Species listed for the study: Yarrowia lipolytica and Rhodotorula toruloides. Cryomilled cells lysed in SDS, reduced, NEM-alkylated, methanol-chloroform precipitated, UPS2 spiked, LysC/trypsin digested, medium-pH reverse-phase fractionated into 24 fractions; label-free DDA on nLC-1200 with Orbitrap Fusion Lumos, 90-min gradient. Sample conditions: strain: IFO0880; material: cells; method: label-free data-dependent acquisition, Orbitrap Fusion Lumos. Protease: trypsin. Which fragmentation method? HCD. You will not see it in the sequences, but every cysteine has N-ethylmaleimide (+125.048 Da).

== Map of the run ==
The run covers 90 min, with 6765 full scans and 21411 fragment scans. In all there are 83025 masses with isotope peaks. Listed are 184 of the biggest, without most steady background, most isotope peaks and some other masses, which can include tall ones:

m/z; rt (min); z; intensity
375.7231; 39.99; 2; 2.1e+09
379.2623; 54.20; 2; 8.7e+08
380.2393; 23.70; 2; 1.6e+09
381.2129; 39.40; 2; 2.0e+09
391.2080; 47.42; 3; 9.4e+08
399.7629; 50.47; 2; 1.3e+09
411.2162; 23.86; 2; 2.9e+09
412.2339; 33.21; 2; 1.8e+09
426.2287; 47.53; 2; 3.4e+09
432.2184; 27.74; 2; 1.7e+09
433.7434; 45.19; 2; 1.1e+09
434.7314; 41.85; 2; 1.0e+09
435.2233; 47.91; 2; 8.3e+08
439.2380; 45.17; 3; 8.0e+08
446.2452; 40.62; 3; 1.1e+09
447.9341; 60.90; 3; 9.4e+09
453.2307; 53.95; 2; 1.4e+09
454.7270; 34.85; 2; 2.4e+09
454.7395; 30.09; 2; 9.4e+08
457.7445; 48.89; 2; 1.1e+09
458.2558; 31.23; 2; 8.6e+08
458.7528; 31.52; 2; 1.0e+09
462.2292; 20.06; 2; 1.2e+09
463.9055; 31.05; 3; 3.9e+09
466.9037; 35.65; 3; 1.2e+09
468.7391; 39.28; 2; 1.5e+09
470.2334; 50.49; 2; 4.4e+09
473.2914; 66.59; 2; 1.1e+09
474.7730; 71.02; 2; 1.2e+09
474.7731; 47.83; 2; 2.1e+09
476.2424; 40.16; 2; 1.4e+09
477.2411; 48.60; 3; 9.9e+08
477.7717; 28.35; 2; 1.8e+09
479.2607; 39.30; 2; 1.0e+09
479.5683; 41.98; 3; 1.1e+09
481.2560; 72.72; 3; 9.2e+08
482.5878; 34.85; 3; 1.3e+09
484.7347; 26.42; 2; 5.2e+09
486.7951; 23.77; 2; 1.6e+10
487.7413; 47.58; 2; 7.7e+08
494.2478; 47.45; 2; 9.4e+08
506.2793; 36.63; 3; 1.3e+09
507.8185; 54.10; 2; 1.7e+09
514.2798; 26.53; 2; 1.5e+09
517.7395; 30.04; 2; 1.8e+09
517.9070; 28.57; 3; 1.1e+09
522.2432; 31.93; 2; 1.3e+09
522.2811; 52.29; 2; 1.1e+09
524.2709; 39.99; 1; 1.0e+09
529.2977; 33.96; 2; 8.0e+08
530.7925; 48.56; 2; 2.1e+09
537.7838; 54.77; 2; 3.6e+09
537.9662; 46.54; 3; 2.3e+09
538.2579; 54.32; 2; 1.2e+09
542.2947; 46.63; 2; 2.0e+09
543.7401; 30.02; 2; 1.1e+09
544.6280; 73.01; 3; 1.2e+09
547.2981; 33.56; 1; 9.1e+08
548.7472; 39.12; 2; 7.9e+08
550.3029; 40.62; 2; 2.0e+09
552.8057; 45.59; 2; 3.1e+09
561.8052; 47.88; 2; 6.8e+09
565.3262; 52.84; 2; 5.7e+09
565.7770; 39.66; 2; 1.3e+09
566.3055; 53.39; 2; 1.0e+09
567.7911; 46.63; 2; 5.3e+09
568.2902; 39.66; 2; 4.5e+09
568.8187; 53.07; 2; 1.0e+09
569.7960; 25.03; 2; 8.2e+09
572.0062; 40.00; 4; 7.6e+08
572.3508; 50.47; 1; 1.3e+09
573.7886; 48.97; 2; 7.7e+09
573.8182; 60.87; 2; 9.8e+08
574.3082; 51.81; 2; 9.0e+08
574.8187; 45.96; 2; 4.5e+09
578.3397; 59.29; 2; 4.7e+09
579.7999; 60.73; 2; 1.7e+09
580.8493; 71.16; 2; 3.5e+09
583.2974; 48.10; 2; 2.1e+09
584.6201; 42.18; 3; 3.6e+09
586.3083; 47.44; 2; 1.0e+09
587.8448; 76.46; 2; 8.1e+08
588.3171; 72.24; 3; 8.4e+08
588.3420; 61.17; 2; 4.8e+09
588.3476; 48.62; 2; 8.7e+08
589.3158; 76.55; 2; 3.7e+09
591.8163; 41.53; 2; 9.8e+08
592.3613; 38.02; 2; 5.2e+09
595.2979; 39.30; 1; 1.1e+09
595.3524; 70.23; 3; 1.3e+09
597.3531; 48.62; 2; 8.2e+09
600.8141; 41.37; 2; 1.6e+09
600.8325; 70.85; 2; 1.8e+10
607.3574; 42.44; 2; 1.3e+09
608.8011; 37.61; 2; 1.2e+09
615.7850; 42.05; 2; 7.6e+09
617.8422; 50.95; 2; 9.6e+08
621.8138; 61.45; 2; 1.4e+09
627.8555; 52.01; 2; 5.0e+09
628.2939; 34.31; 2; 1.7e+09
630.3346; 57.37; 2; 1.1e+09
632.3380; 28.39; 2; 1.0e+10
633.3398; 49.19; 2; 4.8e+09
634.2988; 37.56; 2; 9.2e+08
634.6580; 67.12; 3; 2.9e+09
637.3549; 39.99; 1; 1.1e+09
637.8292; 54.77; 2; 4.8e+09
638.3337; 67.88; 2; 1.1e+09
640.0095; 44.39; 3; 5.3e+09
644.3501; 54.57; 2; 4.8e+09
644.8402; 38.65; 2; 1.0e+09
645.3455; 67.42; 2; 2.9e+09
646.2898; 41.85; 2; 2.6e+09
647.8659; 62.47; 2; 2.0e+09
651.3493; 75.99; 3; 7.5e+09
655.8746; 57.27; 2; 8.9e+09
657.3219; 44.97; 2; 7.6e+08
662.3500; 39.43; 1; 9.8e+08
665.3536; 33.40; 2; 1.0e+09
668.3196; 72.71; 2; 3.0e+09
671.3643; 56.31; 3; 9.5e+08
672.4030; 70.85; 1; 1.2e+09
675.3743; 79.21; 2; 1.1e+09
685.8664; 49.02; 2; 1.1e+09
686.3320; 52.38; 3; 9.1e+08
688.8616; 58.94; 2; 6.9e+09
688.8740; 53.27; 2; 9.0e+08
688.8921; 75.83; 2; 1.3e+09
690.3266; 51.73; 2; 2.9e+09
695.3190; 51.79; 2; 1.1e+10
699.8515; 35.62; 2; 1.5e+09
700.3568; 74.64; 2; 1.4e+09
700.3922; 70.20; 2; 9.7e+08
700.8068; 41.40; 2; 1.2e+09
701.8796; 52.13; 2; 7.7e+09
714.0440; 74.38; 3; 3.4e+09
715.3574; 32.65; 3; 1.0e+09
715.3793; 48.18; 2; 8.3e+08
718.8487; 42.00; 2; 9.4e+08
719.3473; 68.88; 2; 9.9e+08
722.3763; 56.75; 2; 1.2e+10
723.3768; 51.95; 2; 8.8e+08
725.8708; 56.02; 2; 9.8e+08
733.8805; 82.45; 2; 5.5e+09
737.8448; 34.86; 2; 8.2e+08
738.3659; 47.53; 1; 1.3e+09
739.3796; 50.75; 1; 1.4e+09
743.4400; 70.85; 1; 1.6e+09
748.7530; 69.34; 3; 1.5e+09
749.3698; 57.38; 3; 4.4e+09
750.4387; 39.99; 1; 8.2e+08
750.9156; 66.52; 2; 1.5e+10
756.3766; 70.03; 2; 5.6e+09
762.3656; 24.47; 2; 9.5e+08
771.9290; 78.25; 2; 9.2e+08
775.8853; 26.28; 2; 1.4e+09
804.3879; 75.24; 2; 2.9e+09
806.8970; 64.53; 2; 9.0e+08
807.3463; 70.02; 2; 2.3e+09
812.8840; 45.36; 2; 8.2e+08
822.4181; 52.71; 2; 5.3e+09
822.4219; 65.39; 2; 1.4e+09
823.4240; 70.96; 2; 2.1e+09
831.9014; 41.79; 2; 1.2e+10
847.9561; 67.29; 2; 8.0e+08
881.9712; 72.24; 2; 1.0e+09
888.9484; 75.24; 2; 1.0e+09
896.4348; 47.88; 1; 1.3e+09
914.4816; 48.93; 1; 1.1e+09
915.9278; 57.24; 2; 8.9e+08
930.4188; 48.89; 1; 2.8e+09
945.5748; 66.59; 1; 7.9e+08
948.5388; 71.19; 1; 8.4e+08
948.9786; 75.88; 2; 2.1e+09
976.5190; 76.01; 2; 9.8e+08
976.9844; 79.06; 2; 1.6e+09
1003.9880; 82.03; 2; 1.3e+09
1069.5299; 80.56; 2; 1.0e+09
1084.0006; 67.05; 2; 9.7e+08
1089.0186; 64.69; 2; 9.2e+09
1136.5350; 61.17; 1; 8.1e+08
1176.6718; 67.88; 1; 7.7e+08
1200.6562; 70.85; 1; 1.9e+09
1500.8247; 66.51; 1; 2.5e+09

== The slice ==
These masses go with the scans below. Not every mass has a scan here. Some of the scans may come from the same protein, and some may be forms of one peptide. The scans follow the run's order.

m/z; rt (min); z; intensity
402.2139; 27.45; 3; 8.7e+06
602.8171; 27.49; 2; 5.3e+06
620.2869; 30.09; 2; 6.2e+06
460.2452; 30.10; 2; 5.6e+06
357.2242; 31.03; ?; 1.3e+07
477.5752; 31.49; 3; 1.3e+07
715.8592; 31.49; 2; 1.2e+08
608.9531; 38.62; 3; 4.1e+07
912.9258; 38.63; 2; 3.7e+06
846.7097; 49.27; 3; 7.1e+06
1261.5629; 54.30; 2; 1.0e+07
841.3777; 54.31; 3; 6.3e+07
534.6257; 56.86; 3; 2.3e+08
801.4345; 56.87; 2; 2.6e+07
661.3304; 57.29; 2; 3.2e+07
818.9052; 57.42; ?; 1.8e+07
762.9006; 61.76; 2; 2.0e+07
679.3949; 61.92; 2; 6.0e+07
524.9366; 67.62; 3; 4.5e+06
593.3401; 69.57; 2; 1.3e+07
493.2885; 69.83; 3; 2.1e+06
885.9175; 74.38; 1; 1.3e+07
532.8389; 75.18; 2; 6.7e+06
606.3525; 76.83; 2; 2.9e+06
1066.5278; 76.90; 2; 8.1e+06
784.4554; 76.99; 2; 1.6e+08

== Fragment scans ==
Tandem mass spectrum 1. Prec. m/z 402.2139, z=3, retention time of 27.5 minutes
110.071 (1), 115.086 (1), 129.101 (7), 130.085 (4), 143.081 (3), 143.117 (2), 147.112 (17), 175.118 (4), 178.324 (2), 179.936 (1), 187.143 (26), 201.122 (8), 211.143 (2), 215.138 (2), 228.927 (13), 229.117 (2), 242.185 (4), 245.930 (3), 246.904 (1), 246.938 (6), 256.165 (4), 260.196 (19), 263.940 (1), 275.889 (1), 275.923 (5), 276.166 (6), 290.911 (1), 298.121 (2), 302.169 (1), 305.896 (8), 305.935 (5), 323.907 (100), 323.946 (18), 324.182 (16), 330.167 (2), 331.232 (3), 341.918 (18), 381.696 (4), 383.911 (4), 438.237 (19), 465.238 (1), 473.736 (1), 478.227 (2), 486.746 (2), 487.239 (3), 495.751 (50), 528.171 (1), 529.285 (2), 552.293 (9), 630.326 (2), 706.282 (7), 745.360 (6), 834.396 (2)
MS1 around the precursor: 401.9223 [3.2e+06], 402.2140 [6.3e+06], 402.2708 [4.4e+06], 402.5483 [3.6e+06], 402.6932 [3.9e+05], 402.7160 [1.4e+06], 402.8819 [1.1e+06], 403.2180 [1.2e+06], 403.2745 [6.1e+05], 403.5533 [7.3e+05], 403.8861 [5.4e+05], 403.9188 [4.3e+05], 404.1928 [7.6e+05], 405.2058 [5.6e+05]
Suggested sequence: TLDIDTTNRR (high)
What each peak is:
y(1) 175.118
y(5)^2+ 324.182
y(6)^2+ 381.696
y(7)^2+ 438.237
y(8)^2+ 495.751
y(9)^2+ 552.293
b(2) 215.138
b(3) 330.167
y(4)-NH3 529.285
y(5)-NH3 630.326
y(6)-NH3 745.360
y(8)-H2O^2+ 486.746
y(8)-NH3^2+ 487.239
a(2) 187.143
a(3) 302.169

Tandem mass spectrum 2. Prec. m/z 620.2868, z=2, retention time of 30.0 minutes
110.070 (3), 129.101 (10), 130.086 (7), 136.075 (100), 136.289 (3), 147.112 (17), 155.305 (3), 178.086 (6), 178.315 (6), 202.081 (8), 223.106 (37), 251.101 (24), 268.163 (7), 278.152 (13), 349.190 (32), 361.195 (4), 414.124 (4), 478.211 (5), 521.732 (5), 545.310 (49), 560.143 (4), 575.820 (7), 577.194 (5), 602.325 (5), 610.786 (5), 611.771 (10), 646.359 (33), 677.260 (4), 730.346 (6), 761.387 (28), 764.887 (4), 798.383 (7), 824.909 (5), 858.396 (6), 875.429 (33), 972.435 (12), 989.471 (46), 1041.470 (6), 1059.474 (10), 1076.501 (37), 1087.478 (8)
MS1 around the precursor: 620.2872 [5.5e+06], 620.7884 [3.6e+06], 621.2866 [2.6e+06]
Suggested sequence: unknown

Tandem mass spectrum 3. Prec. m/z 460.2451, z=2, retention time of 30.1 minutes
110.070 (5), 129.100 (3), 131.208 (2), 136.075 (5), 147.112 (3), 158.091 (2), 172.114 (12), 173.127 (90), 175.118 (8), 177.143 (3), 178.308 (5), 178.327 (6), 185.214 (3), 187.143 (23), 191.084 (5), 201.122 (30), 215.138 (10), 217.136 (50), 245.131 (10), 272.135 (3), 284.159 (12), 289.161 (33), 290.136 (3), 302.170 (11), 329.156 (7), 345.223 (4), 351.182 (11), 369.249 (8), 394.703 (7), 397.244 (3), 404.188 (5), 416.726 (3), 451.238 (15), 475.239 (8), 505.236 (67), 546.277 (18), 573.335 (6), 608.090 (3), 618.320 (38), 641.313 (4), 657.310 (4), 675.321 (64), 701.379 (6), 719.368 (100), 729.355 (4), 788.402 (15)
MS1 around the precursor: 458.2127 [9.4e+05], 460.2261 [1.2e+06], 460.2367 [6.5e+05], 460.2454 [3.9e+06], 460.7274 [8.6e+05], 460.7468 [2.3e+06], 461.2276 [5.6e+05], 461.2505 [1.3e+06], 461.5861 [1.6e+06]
Suggested sequence: VTTLSADGR (high)
What each peak is:
y(1) 175.118
y(5) 505.236
y(6) 618.320
y(7) 719.368
b(2) 201.122
b(3) 302.170
y(1)-NH3 158.091
y(3)-H2O 329.156
y(7)-H2O^2+ 351.182
b(3)-H2O 284.159
b(4)-H2O 397.244
a(2) 173.127
precursor-H2O^2+ 451.238
internal TL-CO 187.143
internal TL 215.138

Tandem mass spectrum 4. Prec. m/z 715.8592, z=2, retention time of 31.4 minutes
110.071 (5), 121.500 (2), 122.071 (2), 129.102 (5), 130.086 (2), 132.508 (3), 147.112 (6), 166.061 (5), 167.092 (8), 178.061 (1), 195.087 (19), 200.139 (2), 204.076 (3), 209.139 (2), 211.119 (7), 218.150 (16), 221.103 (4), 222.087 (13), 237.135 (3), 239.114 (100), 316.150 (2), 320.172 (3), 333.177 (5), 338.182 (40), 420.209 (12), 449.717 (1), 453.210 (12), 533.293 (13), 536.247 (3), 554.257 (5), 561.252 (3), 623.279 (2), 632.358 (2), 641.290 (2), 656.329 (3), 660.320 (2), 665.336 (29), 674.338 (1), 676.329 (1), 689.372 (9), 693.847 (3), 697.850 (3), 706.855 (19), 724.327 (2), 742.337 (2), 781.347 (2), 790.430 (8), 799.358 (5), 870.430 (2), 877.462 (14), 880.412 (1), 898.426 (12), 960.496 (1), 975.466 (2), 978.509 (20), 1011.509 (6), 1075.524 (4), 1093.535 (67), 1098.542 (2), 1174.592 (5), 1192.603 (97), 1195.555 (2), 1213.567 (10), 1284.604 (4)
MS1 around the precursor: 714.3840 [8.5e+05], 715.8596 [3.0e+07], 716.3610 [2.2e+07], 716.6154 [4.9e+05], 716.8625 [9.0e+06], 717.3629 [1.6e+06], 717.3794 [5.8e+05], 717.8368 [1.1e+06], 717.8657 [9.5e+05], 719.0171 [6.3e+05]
Suggested sequence: THVDTSTGVLSDAK (high)
What each peak is:
y(1) 147.112
y(2) 218.150
y(3) 333.177
y(4) 420.209
y(5) 533.293
y(6) 632.358
y(8) 790.430
y(9) 877.462
y(10) 978.509
y(11) 1093.535
y(12) 1192.603
y(13)^2+ 665.336
b(2) 239.114
b(3) 338.182
b(4) 453.210
b(5) 554.257
b(6) 641.290
b(7) 742.337
b(8) 799.358
b(9) 898.426
b(9)^2+ 449.717
b(10) 1011.509
b(11) 1098.542
b(12) 1213.567
b(13) 1284.604
y(1)-H2O 129.102
y(1)-NH3 130.086
y(2)-H2O 200.139
y(3)-NH3 316.150
y(10)-H2O 960.496
y(11)-H2O 1075.524
y(12)-H2O 1174.592
y(13)-H2O^2+ 656.329
b(2)-H2O 221.103
b(3)-H2O 320.172
b(5)-H2O 536.247
b(6)-H2O 623.279
b(7)-H2O 724.327
b(8)-H2O 781.347
b(9)-H2O 880.412
b(12)-H2O 1195.555
a(2) 211.119
a(9) 870.430
precursor-H2O^2+ 706.855
internal HV-CO 209.139
internal HV 237.135
Imm-H 110.071

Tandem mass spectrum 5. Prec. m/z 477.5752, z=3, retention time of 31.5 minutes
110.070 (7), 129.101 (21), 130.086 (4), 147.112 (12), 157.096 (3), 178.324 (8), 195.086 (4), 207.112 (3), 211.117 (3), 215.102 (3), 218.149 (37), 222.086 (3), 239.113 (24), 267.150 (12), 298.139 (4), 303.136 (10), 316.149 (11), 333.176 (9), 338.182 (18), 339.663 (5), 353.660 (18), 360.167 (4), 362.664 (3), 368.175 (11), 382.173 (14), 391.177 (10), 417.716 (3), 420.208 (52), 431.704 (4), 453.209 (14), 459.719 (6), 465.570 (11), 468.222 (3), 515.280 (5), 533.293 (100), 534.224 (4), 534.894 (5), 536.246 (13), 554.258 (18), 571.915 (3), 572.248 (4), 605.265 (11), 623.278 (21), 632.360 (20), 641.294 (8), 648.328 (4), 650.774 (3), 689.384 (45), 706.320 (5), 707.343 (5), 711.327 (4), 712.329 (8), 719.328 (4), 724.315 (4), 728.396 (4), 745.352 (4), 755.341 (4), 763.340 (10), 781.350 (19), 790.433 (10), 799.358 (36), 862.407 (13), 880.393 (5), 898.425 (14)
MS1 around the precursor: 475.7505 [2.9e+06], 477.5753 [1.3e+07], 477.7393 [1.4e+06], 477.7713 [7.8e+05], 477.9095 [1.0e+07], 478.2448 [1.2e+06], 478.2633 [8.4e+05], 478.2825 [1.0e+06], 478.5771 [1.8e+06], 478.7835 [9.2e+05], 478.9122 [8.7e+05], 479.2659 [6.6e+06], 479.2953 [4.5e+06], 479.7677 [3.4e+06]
Same neutral mass as scan 4, in a different charge state and at about the same time. Recurring here: that scan's b(9), y(1), y(2), y(3), y(4), y(5), y(6) and y(8).
Suggested sequence: THVDTSTGVLSDAK (high)
What each peak is:
y(1) 147.112
y(2) 218.149
y(3) 333.176
y(4) 420.208
y(5) 533.293
y(5)^2+ 267.150
y(6) 632.360
y(7) 689.384
y(8) 790.433
b(2) 239.113
b(3) 338.182
b(4) 453.209
b(5) 554.258
b(6) 641.294
b(8) 799.358
b(9) 898.425
y(1)-H2O 129.101
y(1)-NH3 130.086
y(3)-NH3 316.149
y(5)-H2O 515.280
b(5)-H2O 536.246
b(6)-H2O 623.278
b(7)-H2O 724.315
b(7)-H2O^2+ 362.664
b(8)-H2O 781.350
b(8)-H2O^2+ 391.177
a(2) 211.117
internal GV 157.096
internal VD 215.102
Imm-H 110.070

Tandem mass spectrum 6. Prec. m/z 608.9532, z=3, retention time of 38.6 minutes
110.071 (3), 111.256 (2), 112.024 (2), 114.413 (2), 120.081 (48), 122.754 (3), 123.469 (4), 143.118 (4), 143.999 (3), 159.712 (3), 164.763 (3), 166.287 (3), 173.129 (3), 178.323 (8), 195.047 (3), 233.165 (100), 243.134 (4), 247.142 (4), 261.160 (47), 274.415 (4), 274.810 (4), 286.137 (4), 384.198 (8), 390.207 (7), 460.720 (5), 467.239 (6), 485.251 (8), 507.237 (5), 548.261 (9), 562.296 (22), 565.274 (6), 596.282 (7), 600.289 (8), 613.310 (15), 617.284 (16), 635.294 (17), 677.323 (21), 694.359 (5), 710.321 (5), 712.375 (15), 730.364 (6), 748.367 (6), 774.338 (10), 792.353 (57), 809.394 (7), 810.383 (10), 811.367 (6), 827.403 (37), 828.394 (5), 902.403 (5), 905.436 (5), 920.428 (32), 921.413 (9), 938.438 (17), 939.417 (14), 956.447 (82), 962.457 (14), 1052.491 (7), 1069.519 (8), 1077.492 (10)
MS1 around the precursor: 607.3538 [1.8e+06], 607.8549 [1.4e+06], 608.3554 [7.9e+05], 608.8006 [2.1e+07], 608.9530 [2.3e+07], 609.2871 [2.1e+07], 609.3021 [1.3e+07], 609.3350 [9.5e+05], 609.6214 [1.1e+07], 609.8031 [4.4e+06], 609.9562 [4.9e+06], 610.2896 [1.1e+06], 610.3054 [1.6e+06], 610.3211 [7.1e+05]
Suggested sequence: AGHGGPASLDGLDDGTAASR (fairly high)
What each peak is:
y(6) 562.296
y(7) 677.323
y(8) 792.353
y(9) 905.436
y(10) 962.457
y(11) 1077.492
b(7) 548.261
b(8) 635.294
b(9) 748.367
b(11) 920.428
b(11)^2+ 460.720
y(8)-H2O 774.338
b(8)-H2O 617.284
b(9)-H2O 730.364
Imm-H 110.071

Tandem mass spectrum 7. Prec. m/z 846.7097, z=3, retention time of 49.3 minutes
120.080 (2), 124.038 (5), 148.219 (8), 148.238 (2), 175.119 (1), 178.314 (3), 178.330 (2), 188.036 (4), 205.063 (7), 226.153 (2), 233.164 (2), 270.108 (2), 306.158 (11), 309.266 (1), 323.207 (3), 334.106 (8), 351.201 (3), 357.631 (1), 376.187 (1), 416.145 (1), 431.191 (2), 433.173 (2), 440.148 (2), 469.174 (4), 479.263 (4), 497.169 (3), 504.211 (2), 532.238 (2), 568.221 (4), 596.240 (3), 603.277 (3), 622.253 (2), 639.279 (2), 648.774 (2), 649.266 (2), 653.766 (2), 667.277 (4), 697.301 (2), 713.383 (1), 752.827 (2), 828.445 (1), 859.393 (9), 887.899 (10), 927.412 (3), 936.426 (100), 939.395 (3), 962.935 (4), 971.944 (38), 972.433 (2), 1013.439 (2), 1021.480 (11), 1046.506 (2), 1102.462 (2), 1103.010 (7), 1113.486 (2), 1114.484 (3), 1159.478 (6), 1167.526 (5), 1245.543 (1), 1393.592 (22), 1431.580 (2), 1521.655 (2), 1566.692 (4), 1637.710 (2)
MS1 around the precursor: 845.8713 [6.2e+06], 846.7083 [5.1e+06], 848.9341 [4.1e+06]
Suggested sequence: GM(ox)EYVAPGPVQPHGYGSGYGPDMR (high)
What each peak is:
y(1) 175.119
y(2) 306.158
y(9) 939.395
y(10) 1102.462
y(11) 1159.478
y(12)^2+ 648.774
y(13) 1393.592
y(13)^2+ 697.301
y(14) 1521.655
y(16)^2+ 859.393
y(17)^2+ 887.899
y(18)^2+ 936.426
y(19)^2+ 971.944
y(20)^2+ 1021.480
y(21)^2+ 1103.010
y(22)^2+ 1167.526
b(2) 205.063
b(3) 334.106
b(4) 497.169
b(5) 596.240
b(6) 667.277
y(8)-NH3^2+ 433.173
y(18)-H2O^2+ 927.412
y(19)-H2O^2+ 962.935
b(3)-CH4SO 270.108
b(5)-CH4SO 532.238
b(6)-CH4SO 603.277
b(6)-H2O 649.266
a(4) 469.174
a(6) 639.279
internal PGPV 351.201
internal M(ox)EY 440.148
internal PGPVQ 479.263

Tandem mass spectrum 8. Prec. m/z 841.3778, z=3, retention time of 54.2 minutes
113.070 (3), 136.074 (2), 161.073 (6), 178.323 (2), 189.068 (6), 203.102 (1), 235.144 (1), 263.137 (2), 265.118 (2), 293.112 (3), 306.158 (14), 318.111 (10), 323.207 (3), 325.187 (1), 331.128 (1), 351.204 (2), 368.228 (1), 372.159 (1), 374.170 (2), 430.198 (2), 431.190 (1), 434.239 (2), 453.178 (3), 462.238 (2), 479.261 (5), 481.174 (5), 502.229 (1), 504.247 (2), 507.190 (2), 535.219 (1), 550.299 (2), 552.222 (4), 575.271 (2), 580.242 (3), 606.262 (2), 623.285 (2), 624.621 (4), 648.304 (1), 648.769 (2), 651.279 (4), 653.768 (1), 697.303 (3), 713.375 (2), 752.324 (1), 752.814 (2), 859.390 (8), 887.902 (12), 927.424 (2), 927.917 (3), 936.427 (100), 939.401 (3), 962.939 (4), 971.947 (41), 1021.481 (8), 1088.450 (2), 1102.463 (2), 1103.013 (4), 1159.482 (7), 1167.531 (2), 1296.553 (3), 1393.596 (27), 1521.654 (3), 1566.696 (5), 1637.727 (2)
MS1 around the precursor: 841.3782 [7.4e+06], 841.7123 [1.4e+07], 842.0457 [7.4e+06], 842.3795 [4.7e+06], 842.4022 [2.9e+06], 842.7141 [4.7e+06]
Relative to scan 7, the neutral mass is about 16.00 Da lighter. The peaks in common include scan 7's y(14), y(16)^2+, y(17)^2+, y(18)^2+, y(19)^2+, y(20)^2+, y(21)^2+ and y(22)^2+. Shifted by that mass: that scan's b(2) to 189.068, b(3) to 318.111, b(4) to 481.174, b(5) to 580.242, b(6) to 651.279.
Suggested sequence: GMEYVAPGPVQPHGYGSGYGPDMR (high)
What each peak is:
y(2) 306.158
y(9) 939.401
y(10) 1102.463
y(11) 1159.482
y(12) 1296.553
y(12)^2+ 648.769
y(13) 1393.596
y(13)^2+ 697.303
y(14) 1521.654
y(16)^2+ 859.390
y(17)^2+ 887.902
y(18)^2+ 936.427
y(19)^2+ 971.947
y(20)^2+ 1021.481
y(21)^2+ 1103.013
y(22)^2+ 1167.531
b(2) 189.068
b(3) 318.111
b(4) 481.174
b(5) 580.242
b(6) 651.279
y(14)-H2O^2+ 752.324
y(14)-NH3^2+ 752.814
y(18)-H2O^2+ 927.424
y(18)-NH3^2+ 927.917
y(19)-H2O^2+ 962.939
b(15)-NH3 1566.696
a(2) 161.073
a(4) 453.178
a(6) 623.285
internal YV-CO 235.144
internal YV 263.137
internal EY-CO 265.118
internal EY 293.112
internal PVQ 325.187
internal PGPV 351.204
internal PGPVQ 479.261
Imm-Y 136.074

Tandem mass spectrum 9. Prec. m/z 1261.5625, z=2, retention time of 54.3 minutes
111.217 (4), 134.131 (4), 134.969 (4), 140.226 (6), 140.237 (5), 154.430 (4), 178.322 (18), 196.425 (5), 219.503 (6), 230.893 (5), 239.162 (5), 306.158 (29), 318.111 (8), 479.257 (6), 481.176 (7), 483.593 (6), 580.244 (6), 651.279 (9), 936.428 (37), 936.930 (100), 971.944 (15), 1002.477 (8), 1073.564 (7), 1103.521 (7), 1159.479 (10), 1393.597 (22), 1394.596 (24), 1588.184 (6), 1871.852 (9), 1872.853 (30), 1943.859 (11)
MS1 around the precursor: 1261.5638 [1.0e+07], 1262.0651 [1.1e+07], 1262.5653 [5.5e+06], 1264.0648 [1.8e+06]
The same neutral mass as scan 8, in a different charge state and at about the same time. The peaks in common include scan 8's b(4), b(5), b(6), y(2), y(11), y(13), y(18)^2+ and y(19)^2+.
Suggested sequence: GMEYVAPGPVQPHGYGSGYGPDMR (fairly high)
What each peak is:
y(2) 306.158
y(11) 1159.479
y(13) 1393.597
y(18) 1871.852
y(18)^2+ 936.428
y(19)^2+ 971.944
b(3) 318.111
b(4) 481.176
b(5) 580.244
b(6) 651.279
y(13) M+1 1394.596

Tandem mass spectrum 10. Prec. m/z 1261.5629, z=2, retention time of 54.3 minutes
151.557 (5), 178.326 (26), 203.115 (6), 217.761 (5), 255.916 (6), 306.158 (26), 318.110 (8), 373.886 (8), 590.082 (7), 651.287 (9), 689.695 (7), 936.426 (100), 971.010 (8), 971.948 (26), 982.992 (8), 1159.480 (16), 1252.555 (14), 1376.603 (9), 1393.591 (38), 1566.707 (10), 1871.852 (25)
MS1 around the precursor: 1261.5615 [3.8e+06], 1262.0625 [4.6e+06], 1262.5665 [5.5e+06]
Same neutral mass as scan 8, in a different charge state and at about the same time. Shared peaks include that scan's b(3), b(6), y(2), y(11), y(13), y(18)^2+ and y(19)^2+.
Suggested sequence: GMEYVAPGPVQPHGYGSGYGPDMR (fairly high)
What each peak is:
y(2) 306.158
y(11) 1159.480
y(13) 1393.591
y(18) 1871.852
y(18)^2+ 936.426
y(19)^2+ 971.948
b(3) 318.110
b(6) 651.287
b(15)-NH3 1566.707
precursor-H2O^2+ 1252.555

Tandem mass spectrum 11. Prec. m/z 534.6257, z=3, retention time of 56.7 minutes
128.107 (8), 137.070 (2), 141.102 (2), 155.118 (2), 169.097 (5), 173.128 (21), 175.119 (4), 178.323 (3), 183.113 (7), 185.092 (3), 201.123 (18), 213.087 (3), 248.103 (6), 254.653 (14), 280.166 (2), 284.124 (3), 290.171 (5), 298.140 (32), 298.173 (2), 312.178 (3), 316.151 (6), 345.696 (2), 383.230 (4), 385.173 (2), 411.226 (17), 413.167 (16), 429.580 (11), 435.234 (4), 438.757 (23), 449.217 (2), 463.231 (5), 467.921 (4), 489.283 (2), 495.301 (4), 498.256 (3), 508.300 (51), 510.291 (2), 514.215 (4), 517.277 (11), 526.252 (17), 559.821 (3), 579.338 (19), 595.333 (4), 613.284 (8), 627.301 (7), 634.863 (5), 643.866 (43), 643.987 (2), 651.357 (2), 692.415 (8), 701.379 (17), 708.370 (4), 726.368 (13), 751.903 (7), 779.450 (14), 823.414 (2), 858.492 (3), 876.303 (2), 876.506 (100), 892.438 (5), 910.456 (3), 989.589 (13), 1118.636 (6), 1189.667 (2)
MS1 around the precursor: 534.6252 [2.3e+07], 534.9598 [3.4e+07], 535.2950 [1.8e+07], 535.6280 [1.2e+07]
Suggested sequence: VTDPAELPSLAPVHR (high)
What each peak is:
y(1) 175.119
y(2) 312.178
y(4) 508.300
y(4)^2+ 254.653
y(5) 579.338
y(5)^2+ 290.171
y(6) 692.415
y(7) 779.450
y(8) 876.506
y(8)^2+ 438.757
y(9) 989.589
y(9)^2+ 495.301
y(10) 1118.636
y(10)^2+ 559.821
y(11) 1189.667
y(11)^2+ 595.333
y(12)^2+ 643.866
y(12)^3+ 429.580
y(13)^2+ 701.379
y(13)^3+ 467.921
y(14)^2+ 751.903
b(2) 201.123
b(3) 316.151
b(6) 613.284
b(7) 726.368
b(8) 823.414
b(9) 910.456
y(8)-H2O 858.492
y(12)-H2O^2+ 634.863
b(2)-H2O 183.113
b(3)-H2O 298.140
b(9)-H2O 892.438
a(2) 173.128
internal PA-CO 141.102
internal PA 169.097
internal PS 185.092
internal DP 213.087
internal DPA 284.124
internal TDPA 385.173
internal PAEL 411.226
internal DPAE 413.167

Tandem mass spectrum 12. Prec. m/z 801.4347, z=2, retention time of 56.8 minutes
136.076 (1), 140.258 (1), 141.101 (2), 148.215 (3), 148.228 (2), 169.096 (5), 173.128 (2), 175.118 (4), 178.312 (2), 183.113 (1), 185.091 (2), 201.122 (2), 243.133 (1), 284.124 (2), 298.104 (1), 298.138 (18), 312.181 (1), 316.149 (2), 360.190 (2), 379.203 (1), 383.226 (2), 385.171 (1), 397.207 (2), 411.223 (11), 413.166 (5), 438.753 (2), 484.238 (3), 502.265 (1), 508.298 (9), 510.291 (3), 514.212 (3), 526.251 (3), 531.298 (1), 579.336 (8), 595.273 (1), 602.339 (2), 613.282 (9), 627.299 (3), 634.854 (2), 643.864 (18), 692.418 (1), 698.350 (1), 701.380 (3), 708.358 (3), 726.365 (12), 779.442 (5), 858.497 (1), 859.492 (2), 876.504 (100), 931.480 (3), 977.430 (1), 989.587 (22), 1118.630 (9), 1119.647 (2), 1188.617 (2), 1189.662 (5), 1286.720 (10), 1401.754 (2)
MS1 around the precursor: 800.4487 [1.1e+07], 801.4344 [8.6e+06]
The same neutral mass as scan 11, in a different charge state and at about the same time. Recurring here: scan 11's y(7), y(8), y(8)^2+, y(9), y(10), y(11), y(12)^2+ and y(13)^2+.
Suggested sequence: VTDPAELPSLAPVHR (high)
What each peak is:
y(1) 175.118
y(2) 312.181
y(4) 508.298
y(5) 579.336
y(6) 692.418
y(7) 779.442
y(8) 876.504
y(8)^2+ 438.753
y(9) 989.587
y(10) 1118.630
y(11) 1189.662
y(12) 1286.720
y(12)^2+ 643.864
y(13) 1401.754
y(13)^2+ 701.380
b(2) 201.122
b(3) 316.149
b(5) 484.238
b(6) 613.282
b(7) 726.365
y(8)-H2O 858.497
y(12)-H2O^2+ 634.854
b(2)-H2O 183.113
b(3)-H2O 298.138
b(6)-H2O 595.273
b(7)-H2O 708.358
a(2) 173.128
internal PA-CO 141.101
internal PA 169.096
internal PS 185.091
internal EL 243.133
internal DPA 284.124
internal TDPA 385.171
internal PAEL 411.223
internal DPAE 413.166

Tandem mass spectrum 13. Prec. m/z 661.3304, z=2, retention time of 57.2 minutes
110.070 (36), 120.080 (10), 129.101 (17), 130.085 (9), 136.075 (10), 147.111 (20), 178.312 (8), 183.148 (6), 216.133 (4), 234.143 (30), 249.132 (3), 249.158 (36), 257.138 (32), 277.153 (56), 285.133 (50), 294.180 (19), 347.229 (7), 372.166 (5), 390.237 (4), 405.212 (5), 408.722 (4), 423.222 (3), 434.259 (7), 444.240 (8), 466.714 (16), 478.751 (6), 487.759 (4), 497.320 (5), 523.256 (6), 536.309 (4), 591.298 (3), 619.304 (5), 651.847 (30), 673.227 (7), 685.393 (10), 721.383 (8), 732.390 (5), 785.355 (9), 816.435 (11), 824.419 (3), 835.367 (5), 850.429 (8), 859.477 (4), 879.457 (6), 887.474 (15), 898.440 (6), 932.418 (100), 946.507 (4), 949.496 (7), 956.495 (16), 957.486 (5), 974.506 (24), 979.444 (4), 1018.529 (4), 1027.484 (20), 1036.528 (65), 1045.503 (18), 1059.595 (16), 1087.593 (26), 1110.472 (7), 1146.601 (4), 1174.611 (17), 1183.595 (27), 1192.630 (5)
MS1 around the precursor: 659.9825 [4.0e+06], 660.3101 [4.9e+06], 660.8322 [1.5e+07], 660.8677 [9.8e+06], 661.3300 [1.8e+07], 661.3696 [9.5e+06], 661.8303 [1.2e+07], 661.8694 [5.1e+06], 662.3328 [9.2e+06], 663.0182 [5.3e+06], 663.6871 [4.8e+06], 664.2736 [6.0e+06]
Suggested sequence: HFSVEGQLEFK at M+1 (fairly high)
What each peak is:
y(1) 147.111
y(2) 294.180
y(3) 423.222
y(4) 536.309
y(6) 721.383
y(7) 850.429
y(8) 949.496
y(9) 1036.528
y(10) 1183.595
b(2) 285.133
b(3) 372.166
b(7) 785.355
b(8) 898.440
b(9) 1027.484
y(1)-H2O 129.101
y(1)-NH3 130.085
y(2)-NH3 277.153
y(3)-H2O 405.212
a(2) 257.138
Imm-H 110.070
Imm-F 120.080

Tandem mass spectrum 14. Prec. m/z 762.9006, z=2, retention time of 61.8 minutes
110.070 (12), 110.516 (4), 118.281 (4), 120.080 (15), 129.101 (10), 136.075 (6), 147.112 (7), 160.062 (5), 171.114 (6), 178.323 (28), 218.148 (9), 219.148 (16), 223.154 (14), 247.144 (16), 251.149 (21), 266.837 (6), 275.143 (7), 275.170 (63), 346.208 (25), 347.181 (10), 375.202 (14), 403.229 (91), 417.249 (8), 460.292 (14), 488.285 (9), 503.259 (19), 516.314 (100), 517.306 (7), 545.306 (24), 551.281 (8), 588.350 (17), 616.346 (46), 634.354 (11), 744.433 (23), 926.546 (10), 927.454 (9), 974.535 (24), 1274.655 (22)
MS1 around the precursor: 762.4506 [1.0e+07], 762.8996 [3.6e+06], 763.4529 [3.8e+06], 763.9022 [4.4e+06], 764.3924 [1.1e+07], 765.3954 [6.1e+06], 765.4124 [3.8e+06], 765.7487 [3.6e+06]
Suggested sequence: HLNWPYPLSGAAAK (fairly high)
What each peak is:
y(1) 147.112
y(2) 218.148
y(5) 417.249
y(10) 974.535
y(12) 1274.655
b(2) 251.149
b(4) 551.281
y(1)-H2O 129.101
b(3)-H2O 347.181
a(2) 223.154
Imm-H 110.070
Imm-Y 136.075

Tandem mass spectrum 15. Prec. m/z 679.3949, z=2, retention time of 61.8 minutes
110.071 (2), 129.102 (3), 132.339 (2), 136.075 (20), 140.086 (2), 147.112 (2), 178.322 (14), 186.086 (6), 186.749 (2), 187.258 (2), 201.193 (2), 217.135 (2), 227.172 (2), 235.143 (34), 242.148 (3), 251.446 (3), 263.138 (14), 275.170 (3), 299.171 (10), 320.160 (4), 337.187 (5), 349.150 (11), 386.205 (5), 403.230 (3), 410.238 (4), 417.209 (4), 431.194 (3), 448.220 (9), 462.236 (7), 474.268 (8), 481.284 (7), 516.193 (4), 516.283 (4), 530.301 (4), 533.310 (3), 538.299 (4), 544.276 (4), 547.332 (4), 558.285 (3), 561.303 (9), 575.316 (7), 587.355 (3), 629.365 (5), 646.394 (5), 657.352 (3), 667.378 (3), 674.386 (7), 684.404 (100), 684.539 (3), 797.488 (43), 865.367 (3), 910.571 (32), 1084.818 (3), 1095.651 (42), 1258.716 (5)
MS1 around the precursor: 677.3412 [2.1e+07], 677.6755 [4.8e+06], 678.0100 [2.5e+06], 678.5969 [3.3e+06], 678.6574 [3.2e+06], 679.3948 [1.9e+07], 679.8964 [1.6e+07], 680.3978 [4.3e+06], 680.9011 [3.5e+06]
Suggested sequence: VYGQLLPLAQQK (high)
What each peak is:
y(1) 147.112
y(2) 275.170
y(3) 403.230
y(4) 474.268
y(5) 587.355
y(6) 684.404
y(7) 797.488
y(8) 910.571
y(10) 1095.651
y(11) 1258.716
b(2) 263.138
b(3) 320.160
b(4) 448.220
b(5) 561.303
b(6) 674.386
y(1)-H2O 129.102
y(3)-NH3 386.205
y(6)-NH3 667.378
b(4)-NH3 431.194
b(5)-NH3 544.276
a(2) 235.143
a(5) 533.310
a(6) 646.394
internal GQ 186.086
internal QL 242.148
internal GQL 299.171
internal YGQ 349.150
internal PLAQ 410.238
internal YGQL 462.236
internal PLAQQ 538.299
Imm-Y 136.075

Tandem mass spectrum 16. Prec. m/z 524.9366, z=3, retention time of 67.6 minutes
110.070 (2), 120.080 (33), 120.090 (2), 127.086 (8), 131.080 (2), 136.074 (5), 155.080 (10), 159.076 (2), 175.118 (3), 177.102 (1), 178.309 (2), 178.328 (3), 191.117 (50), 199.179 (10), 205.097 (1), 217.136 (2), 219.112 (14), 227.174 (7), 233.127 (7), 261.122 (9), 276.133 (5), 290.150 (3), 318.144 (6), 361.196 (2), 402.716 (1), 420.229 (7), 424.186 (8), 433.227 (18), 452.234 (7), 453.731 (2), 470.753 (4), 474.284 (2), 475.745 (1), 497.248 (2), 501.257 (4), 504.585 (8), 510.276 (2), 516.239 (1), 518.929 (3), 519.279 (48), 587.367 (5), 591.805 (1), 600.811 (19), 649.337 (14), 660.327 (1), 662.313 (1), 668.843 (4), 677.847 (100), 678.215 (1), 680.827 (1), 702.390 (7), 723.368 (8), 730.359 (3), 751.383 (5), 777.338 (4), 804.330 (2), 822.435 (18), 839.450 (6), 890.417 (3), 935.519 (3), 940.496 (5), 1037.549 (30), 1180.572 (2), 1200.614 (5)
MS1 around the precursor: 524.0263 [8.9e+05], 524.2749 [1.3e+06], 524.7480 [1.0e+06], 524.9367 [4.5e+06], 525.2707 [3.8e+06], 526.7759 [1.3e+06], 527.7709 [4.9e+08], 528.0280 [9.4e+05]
Suggested sequence: AFGPYPTHDLLWR (high)
What each peak is:
y(1) 175.118
y(2) 361.196
y(3) 474.284
y(4) 587.367
y(5) 702.390
y(6) 839.450
y(6)^2+ 420.229
y(7) 940.496
y(7)^2+ 470.753
y(8) 1037.549
y(8)^2+ 519.279
y(9) 1200.614
y(9)^2+ 600.811
y(10)^2+ 649.337
y(10)^3+ 433.227
y(11)^2+ 677.847
y(11)^3+ 452.234
y(12)^2+ 751.383
y(12)^3+ 501.257
b(2) 219.112
b(3) 276.133
y(8)-H2O^2+ 510.276
y(9)-H2O^2+ 591.805
y(11)-H2O^2+ 668.843
a(2) 191.117
precursor-H2O^3+ 518.929
internal GP-CO 127.086
internal GP 155.080
internal FG-CO 177.102
internal LL-CO 199.179
internal FG 205.097
internal LL 227.174
internal PY-CO 233.127
internal PY 261.122
internal GPY 318.144
Imm-H 110.070
Imm-F 120.080
Imm-Y 136.074

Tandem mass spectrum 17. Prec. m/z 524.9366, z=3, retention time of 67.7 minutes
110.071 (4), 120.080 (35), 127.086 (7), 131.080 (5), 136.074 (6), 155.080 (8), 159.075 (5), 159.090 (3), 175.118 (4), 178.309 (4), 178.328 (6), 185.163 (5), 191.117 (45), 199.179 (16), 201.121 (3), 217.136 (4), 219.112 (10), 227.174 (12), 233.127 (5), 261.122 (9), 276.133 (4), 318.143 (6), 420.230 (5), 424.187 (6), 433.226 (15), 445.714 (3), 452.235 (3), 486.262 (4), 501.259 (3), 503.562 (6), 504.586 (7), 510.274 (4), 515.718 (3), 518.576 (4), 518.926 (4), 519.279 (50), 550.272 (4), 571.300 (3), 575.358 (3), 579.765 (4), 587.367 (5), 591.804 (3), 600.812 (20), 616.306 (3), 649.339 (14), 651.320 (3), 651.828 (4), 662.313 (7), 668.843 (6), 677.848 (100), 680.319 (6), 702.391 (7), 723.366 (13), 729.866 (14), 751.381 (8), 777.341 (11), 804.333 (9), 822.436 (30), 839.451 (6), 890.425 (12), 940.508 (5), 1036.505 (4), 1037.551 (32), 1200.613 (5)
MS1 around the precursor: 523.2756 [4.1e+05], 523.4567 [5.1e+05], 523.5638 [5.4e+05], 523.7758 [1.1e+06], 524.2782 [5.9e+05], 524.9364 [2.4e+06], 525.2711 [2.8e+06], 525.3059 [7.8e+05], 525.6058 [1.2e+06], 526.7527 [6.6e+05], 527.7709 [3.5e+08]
Same precursor as scan 16 and at about the same time. Recurring here: that scan's y(9), y(9)^2+, y(10)^2+, y(10)^3+, y(11)^2+, y(11)^3+, y(12)^2+ and y(12)^3+.
Suggested sequence: AFGPYPTHDLLWR (high)
What each peak is:
y(1) 175.118
y(4) 587.367
y(5) 702.391
y(6) 839.451
y(6)^2+ 420.230
y(8) 1037.551
y(8)^2+ 519.279
y(9) 1200.613
y(9)^2+ 600.812
y(10)^2+ 649.339
y(10)^3+ 433.226
y(11)^2+ 677.848
y(11)^3+ 452.235
y(12)^2+ 751.381
y(12)^3+ 501.259
b(2) 219.112
b(3) 276.133
y(8)-H2O^2+ 510.274
y(9)-H2O^2+ 591.804
y(11)-H2O^2+ 668.843
a(2) 191.117
internal GP-CO 127.086
internal GP 155.080
internal LL-CO 199.179
internal LL 227.174
internal PY-CO 233.127
internal PY 261.122
internal GPY 318.143
Imm-H 110.071
Imm-F 120.080
Imm-Y 136.074
Imm-W 159.090

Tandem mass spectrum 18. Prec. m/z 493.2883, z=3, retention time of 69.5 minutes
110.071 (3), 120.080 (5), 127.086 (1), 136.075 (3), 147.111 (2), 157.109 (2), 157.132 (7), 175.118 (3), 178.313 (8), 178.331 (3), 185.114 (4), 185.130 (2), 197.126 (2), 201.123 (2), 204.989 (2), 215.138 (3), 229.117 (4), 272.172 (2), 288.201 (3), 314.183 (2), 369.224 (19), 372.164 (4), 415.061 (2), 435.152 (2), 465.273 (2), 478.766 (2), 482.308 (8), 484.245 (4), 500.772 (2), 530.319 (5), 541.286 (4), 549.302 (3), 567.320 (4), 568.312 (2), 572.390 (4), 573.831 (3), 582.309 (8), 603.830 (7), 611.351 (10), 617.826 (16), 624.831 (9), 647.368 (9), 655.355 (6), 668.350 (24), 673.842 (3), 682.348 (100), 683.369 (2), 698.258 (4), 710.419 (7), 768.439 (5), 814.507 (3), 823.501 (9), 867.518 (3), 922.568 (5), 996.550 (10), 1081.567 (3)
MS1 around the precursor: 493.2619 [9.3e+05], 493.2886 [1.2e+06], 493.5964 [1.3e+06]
Suggested sequence: LAFSHVLVEIPPR (high)
What each peak is:
y(1) 175.118
y(2) 272.172
y(3) 369.224
y(3)^2+ 185.114
y(4) 482.308
y(5) 611.351
y(6) 710.419
y(7) 823.501
y(8) 922.568
y(9)^2+ 530.319
y(10)^2+ 573.831
y(11)^2+ 647.368
b(2) 185.130
b(6) 655.355
b(7) 768.439
b(9) 996.550
y(1)-H2O 157.109
b(3)-H2O 314.183
a(2) 157.132
internal FSH 372.164
Imm-H 110.071
Imm-F 120.080

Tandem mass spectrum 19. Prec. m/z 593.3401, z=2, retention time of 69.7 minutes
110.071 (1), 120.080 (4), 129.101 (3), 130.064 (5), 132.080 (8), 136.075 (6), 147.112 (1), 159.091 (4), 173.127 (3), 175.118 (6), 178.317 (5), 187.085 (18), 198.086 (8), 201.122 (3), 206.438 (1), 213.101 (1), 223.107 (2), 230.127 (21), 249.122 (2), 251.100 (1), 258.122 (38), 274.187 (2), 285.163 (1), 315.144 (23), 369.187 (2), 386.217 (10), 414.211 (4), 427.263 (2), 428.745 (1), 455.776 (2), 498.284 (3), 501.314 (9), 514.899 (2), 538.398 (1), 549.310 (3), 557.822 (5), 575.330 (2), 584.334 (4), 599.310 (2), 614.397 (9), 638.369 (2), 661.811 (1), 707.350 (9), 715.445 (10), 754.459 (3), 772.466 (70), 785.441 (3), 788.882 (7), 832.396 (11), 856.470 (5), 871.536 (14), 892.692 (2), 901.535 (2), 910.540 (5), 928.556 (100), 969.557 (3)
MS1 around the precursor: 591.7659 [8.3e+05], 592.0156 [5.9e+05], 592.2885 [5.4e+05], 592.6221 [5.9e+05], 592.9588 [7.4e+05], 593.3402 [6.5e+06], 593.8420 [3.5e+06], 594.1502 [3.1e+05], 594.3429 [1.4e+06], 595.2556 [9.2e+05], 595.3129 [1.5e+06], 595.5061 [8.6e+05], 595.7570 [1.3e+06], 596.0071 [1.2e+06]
Suggested sequence: AWGVGTINLVR (high)
What each peak is:
y(1) 175.118
y(2) 274.187
y(4) 501.314
y(5) 614.397
y(6) 715.445
y(7) 772.466
y(8) 871.536
y(9) 928.556
y(10)^2+ 557.822
b(2) 258.122
b(3) 315.144
b(4) 414.211
y(7)-H2O 754.459
y(8)-H2O^2+ 427.263
y(9)-H2O 910.540
y(9)-H2O^2+ 455.776
y(10)-NH3^2+ 549.310
a(2) 230.127
a(4) 386.217
precursor-H2O^2+ 584.334
Imm-W 159.091

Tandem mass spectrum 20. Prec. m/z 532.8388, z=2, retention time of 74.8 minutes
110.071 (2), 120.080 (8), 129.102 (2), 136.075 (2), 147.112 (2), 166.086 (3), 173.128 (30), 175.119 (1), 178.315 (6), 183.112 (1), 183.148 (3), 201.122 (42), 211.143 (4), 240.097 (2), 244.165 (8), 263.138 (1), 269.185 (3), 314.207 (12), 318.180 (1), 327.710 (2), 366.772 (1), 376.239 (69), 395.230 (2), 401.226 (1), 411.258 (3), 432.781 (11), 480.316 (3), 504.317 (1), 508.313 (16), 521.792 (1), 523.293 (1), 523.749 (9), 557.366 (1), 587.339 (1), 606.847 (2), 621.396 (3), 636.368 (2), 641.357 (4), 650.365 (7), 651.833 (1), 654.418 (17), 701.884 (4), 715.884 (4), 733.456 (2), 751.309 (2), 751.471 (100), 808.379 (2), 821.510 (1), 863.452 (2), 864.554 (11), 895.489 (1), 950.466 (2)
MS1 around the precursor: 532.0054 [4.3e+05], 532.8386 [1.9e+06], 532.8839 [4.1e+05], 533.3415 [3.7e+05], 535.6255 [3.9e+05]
Suggested sequence: SLLPPSLIPK (high)
What each peak is:
y(1) 147.112
y(2) 244.165
y(5) 557.366
y(6) 654.418
y(6)^2+ 327.710
y(7) 751.471
y(7)^2+ 376.239
y(8) 864.554
y(8)^2+ 432.781
b(2) 201.122
b(3) 314.207
b(4) 411.258
b(5) 508.313
b(8) 821.510
y(1)-H2O 129.102
y(7)-H2O 733.456
y(9)-H2O^2+ 480.316
b(2)-H2O 183.112
a(2) 173.128
internal LP-CO 183.148
internal LP 211.143
internal LPPS 395.230

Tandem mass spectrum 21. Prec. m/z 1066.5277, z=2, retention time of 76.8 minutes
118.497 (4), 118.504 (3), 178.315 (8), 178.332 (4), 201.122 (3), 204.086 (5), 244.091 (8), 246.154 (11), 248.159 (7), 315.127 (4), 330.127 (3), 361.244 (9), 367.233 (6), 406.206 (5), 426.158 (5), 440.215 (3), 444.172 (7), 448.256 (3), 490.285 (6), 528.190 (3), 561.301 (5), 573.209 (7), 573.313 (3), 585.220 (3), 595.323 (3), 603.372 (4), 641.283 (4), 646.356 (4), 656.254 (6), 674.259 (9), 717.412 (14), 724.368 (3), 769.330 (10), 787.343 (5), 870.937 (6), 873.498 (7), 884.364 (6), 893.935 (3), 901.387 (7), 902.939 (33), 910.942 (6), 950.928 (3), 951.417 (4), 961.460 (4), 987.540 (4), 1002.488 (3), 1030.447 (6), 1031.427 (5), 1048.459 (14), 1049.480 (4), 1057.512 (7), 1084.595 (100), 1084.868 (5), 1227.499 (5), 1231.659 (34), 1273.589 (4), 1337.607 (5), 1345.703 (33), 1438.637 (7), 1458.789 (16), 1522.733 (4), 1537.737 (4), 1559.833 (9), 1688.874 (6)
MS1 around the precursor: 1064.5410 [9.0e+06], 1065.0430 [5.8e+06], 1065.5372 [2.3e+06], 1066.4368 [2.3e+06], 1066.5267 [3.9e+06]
Suggested sequence: AGDAEETLNFPNGVNLELTK (high)
What each peak is:
y(2) 248.159
y(3) 361.244
y(4) 490.285
y(5) 603.372
y(6) 717.412
y(8) 873.498
y(9) 987.540
y(10) 1084.595
y(11) 1231.659
y(12) 1345.703
y(13) 1458.789
y(14) 1559.833
y(15) 1688.874
y(18)^2+ 1002.488
b(3) 244.091
b(4) 315.127
b(5) 444.172
b(6) 573.209
b(7) 674.259
b(8) 787.343
b(9) 901.387
b(10) 1048.459
b(5)-H2O 426.158
b(7)-H2O 656.254
b(8)-H2O 769.330
b(9)-NH3 884.364
b(10)-H2O 1030.447
b(10)-NH3 1031.427
precursor-H2O^2+ 1057.512
internal AEE 330.127

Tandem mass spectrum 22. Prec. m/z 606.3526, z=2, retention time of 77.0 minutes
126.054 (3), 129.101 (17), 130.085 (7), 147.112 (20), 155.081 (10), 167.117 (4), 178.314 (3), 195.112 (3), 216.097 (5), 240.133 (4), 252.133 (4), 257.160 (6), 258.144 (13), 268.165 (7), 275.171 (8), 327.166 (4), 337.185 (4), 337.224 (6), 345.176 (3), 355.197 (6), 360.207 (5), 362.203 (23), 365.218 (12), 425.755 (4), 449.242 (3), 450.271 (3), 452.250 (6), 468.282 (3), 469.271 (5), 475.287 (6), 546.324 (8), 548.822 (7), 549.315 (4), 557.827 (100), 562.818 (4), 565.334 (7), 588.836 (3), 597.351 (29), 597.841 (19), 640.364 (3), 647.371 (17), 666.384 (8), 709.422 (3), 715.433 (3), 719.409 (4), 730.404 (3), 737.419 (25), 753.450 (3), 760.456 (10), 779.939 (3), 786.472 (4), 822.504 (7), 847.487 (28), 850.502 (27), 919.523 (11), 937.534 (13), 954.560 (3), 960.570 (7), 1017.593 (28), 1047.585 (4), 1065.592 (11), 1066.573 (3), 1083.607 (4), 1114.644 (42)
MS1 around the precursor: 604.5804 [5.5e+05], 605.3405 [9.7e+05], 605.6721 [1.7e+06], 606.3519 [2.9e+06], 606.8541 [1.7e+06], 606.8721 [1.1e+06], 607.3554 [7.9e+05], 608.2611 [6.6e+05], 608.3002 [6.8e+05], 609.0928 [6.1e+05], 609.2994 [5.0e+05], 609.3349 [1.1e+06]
Suggested sequence: PPGLSITALSQK (high)
What each peak is:
y(1) 147.112
y(2) 275.171
y(3) 362.203
y(4) 475.287
y(5) 546.324
y(6) 647.371
y(7) 760.456
y(8) 847.487
y(9) 960.570
y(10) 1017.593
y(11) 1114.644
y(11)^2+ 557.827
b(2) 195.112
b(3) 252.133
b(4) 365.218
b(5) 452.250
b(6) 565.334
b(7) 666.384
b(8) 737.419
b(9) 850.502
b(10) 937.534
b(11) 1065.592
y(1)-H2O 129.101
y(1)-NH3 130.085
y(2)-H2O 257.160
y(2)-NH3 258.144
y(3)-NH3 345.176
y(11)-H2O^2+ 548.822
y(11)-NH3^2+ 549.315
b(8)-H2O 719.409
b(10)-H2O 919.523
b(11)-H2O 1047.585
a(2) 167.117
a(4) 337.224
a(8) 709.422
a(9) 822.504
precursor-H2O^2+ 597.351
precursor-NH3^2+ 597.841
internal PG 155.081
internal SQ 216.097
internal PGL 268.165
internal PGLS 355.197
internal PGLSI 468.282

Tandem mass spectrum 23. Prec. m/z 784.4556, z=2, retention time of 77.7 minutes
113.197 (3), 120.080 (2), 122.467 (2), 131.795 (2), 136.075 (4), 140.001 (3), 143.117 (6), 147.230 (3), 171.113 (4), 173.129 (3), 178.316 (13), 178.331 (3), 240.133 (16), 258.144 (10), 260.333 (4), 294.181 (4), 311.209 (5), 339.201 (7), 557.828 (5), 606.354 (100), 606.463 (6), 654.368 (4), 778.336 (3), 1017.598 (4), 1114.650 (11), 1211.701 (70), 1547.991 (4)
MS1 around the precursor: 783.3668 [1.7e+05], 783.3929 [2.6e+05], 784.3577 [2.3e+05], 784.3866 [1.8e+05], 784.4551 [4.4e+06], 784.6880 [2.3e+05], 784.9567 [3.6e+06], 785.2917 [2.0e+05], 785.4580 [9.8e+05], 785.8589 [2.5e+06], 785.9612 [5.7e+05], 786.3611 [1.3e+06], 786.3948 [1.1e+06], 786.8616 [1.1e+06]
Compared with scan 22, this peptide measures about 356.21 Da heavier. Shared peaks include that scan's y(10), y(11) and y(11)^2+.
Suggested sequence: GISVPPGLSITALSQK (fairly high)
What each peak is:
y(10) 1017.598
y(11) 1114.650
y(11)^2+ 557.828
y(12) 1211.701
y(12)^2+ 606.354
b(2) 171.113
b(3) 258.144
b(3)-H2O 240.133
b(4)-H2O 339.201
a(2) 143.117
internal VPP 294.181

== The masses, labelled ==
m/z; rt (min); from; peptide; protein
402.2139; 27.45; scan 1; TLDIDTTNRR; BY PROTMAP: gi|472581377|gb|EMS19116.1| condensin complex subunit 3 [Rhodosporidium toruloides NP11] gi|647395435|emb|CDR36846.1| RHTO0S02e07602g1_1 [Rhodosporidium toruloides] (A0A0K3CFN8)
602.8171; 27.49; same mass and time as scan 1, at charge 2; TLDIDTTNRR; BY PROTMAP: gi|472581377|gb|EMS19116.1| condensin complex subunit 3 [Rhodosporidium toruloides NP11] gi|647395435|emb|CDR36846.1| RHTO0S02e07602g1_1 [Rhodosporidium toruloides] (A0A0K3CFN8)
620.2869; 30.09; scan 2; not assigned; -
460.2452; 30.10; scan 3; VTTLSADGR; BY PROTMAP: gi|472581377|gb|EMS19116.1| condensin complex subunit 3 [Rhodosporidium toruloides NP11] gi|647395435|emb|CDR36846.1| RHTO0S02e07602g1_1 [Rhodosporidium toruloides] (A0A0K3CFN8)
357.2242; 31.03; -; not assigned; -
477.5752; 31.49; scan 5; THVDTSTGVLSDAK; alanine--glyoxylate transaminase (A0A0K3C4I8)
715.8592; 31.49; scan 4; THVDTSTGVLSDAK; alanine--glyoxylate transaminase (A0A0K3C4I8)
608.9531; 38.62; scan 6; AGHGGPASLDGLDDGTAASR; Pumilio homology domain family member 3 (A0A0K3CBF8)
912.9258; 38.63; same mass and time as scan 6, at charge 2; AGHGGPASLDGLDDGTAASR; Pumilio homology domain family member 3 (A0A0K3CBF8)
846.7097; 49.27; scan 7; GM(ox)EYVAPGPVQPHGYGSGYGPDMR; Pumilio homology domain family member 3 (A0A0K3CBF8)
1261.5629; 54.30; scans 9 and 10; GMEYVAPGPVQPHGYGSGYGPDMR; Pumilio homology domain family member 3 (A0A0K3CBF8)
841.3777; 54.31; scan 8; GMEYVAPGPVQPHGYGSGYGPDMR; Pumilio homology domain family member 3 (A0A0K3CBF8)
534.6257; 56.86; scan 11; VTDPAELPSLAPVHR; BY PROTMAP: gi|472585471|gb|EMS23025.1| acetyltransferase GNAT family [Rhodosporidium toruloides NP11] gi|647399415|emb|CDR44166.1| RHTO0S09e00760g1_1 [Rhodosporidium toruloides] (A0A0K3CMN7)
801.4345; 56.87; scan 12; VTDPAELPSLAPVHR; BY PROTMAP: gi|472585471|gb|EMS23025.1| acetyltransferase GNAT family [Rhodosporidium toruloides NP11] gi|647399415|emb|CDR44166.1| RHTO0S09e00760g1_1 [Rhodosporidium toruloides] (A0A0K3CMN7)
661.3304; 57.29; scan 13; HFSVEGQLEFK at M+1; Hsp90 protein-domain containing protein (A0A2S9ZWY4)
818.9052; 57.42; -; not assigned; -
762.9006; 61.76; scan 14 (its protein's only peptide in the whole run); HLNWPYPLSGAAAK; BY PROTMAP: gi|472583074|gb|EMS20728.1| chromosome segregation protein, BIR1 [Rhodosporidium toruloides NP11] (A0A0K3CDD0) (rests on one peptide)
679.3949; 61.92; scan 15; VYGQLLPLAQQK; Pumilio homology domain family member 3 (A0A0K3CBF8)
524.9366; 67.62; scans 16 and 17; AFGPYPTHDLLWR; BY PROTMAP: gi|472585471|gb|EMS23025.1| acetyltransferase GNAT family [Rhodosporidium toruloides NP11] gi|647399415|emb|CDR44166.1| RHTO0S09e00760g1_1 [Rhodosporidium toruloides] (A0A0K3CMN7)
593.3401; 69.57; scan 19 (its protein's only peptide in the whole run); AWGVGTINLVR; enoyl-[acyl-carrier-protein] reductase (A0A0K3CSP3) (rests on one peptide)
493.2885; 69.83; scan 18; LAFSHVLVEIPPR; BY PROTMAP: gi|472581377|gb|EMS19116.1| condensin complex subunit 3 [Rhodosporidium toruloides NP11] gi|647395435|emb|CDR36846.1| RHTO0S02e07602g1_1 [Rhodosporidium toruloides] (A0A0K3CFN8)
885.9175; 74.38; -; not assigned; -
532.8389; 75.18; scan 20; SLLPPSLIPK; BY PROTMAP: gi|472581377|gb|EMS19116.1| condensin complex subunit 3 [Rhodosporidium toruloides NP11] gi|647395435|emb|CDR36846.1| RHTO0S02e07602g1_1 [Rhodosporidium toruloides] (A0A0K3CFN8)
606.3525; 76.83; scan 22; PPGLSITALSQK; alanine--glyoxylate transaminase (A0A0K3C4I8)
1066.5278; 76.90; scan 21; AGDAEETLNFPNGVNLELTK; BY PROTMAP: gi|472585471|gb|EMS23025.1| acetyltransferase GNAT family [Rhodosporidium toruloides NP11] gi|647399415|emb|CDR44166.1| RHTO0S09e00760g1_1 [Rhodosporidium toruloides] (A0A0K3CMN7)
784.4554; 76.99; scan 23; GISVPPGLSITALSQK; alanine--glyoxylate transaminase (A0A0K3C4I8)

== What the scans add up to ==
- Scans 1, 3, 18 and 20: 4 peptides of BY PROTMAP: gi|472581377|gb|EMS19116.1| condensin complex subunit 3 [Rhodosporidium toruloides NP11] gi|647395435|emb|CDR36846.1| RHTO0S02e07602g1_1 [Rhodosporidium toruloides] (FGENESH: predicted gene_8.255, A0A0K3CFN8). These scans cover residues 58-66, 272-294 and 484-493 of its 959 residues.
- Scans 4, 5, 22 and 23: 3 peptides of alanine--glyoxylate transaminase (FGENESH: predicted gene_1.400, A0A0K3C4I8). These scans cover residues 146-159 and 204-219 of its 401 residues.
- Scans 6, 7, 8, 9, 10 and 15: 3 peptides of Pumilio homology domain family member 3 (FGENESH: predicted gene_3.535, A0A0K3CBF8). These scans cover residues 109-128, 544-567 and 806-817 of its 949 residues.
- Scans 11, 12, 16, 17 and 21: 3 peptides of BY PROTMAP: gi|472585471|gb|EMS23025.1| acetyltransferase GNAT family [Rhodosporidium toruloides NP11] gi|647399415|emb|CDR44166.1| RHTO0S09e00760g1_1 [Rhodosporidium toruloides] (FGENESH: predicted gene_11.304, A0A0K3CMN7). These scans cover residues 24-36, 299-318 and 422-436 of its 623 residues.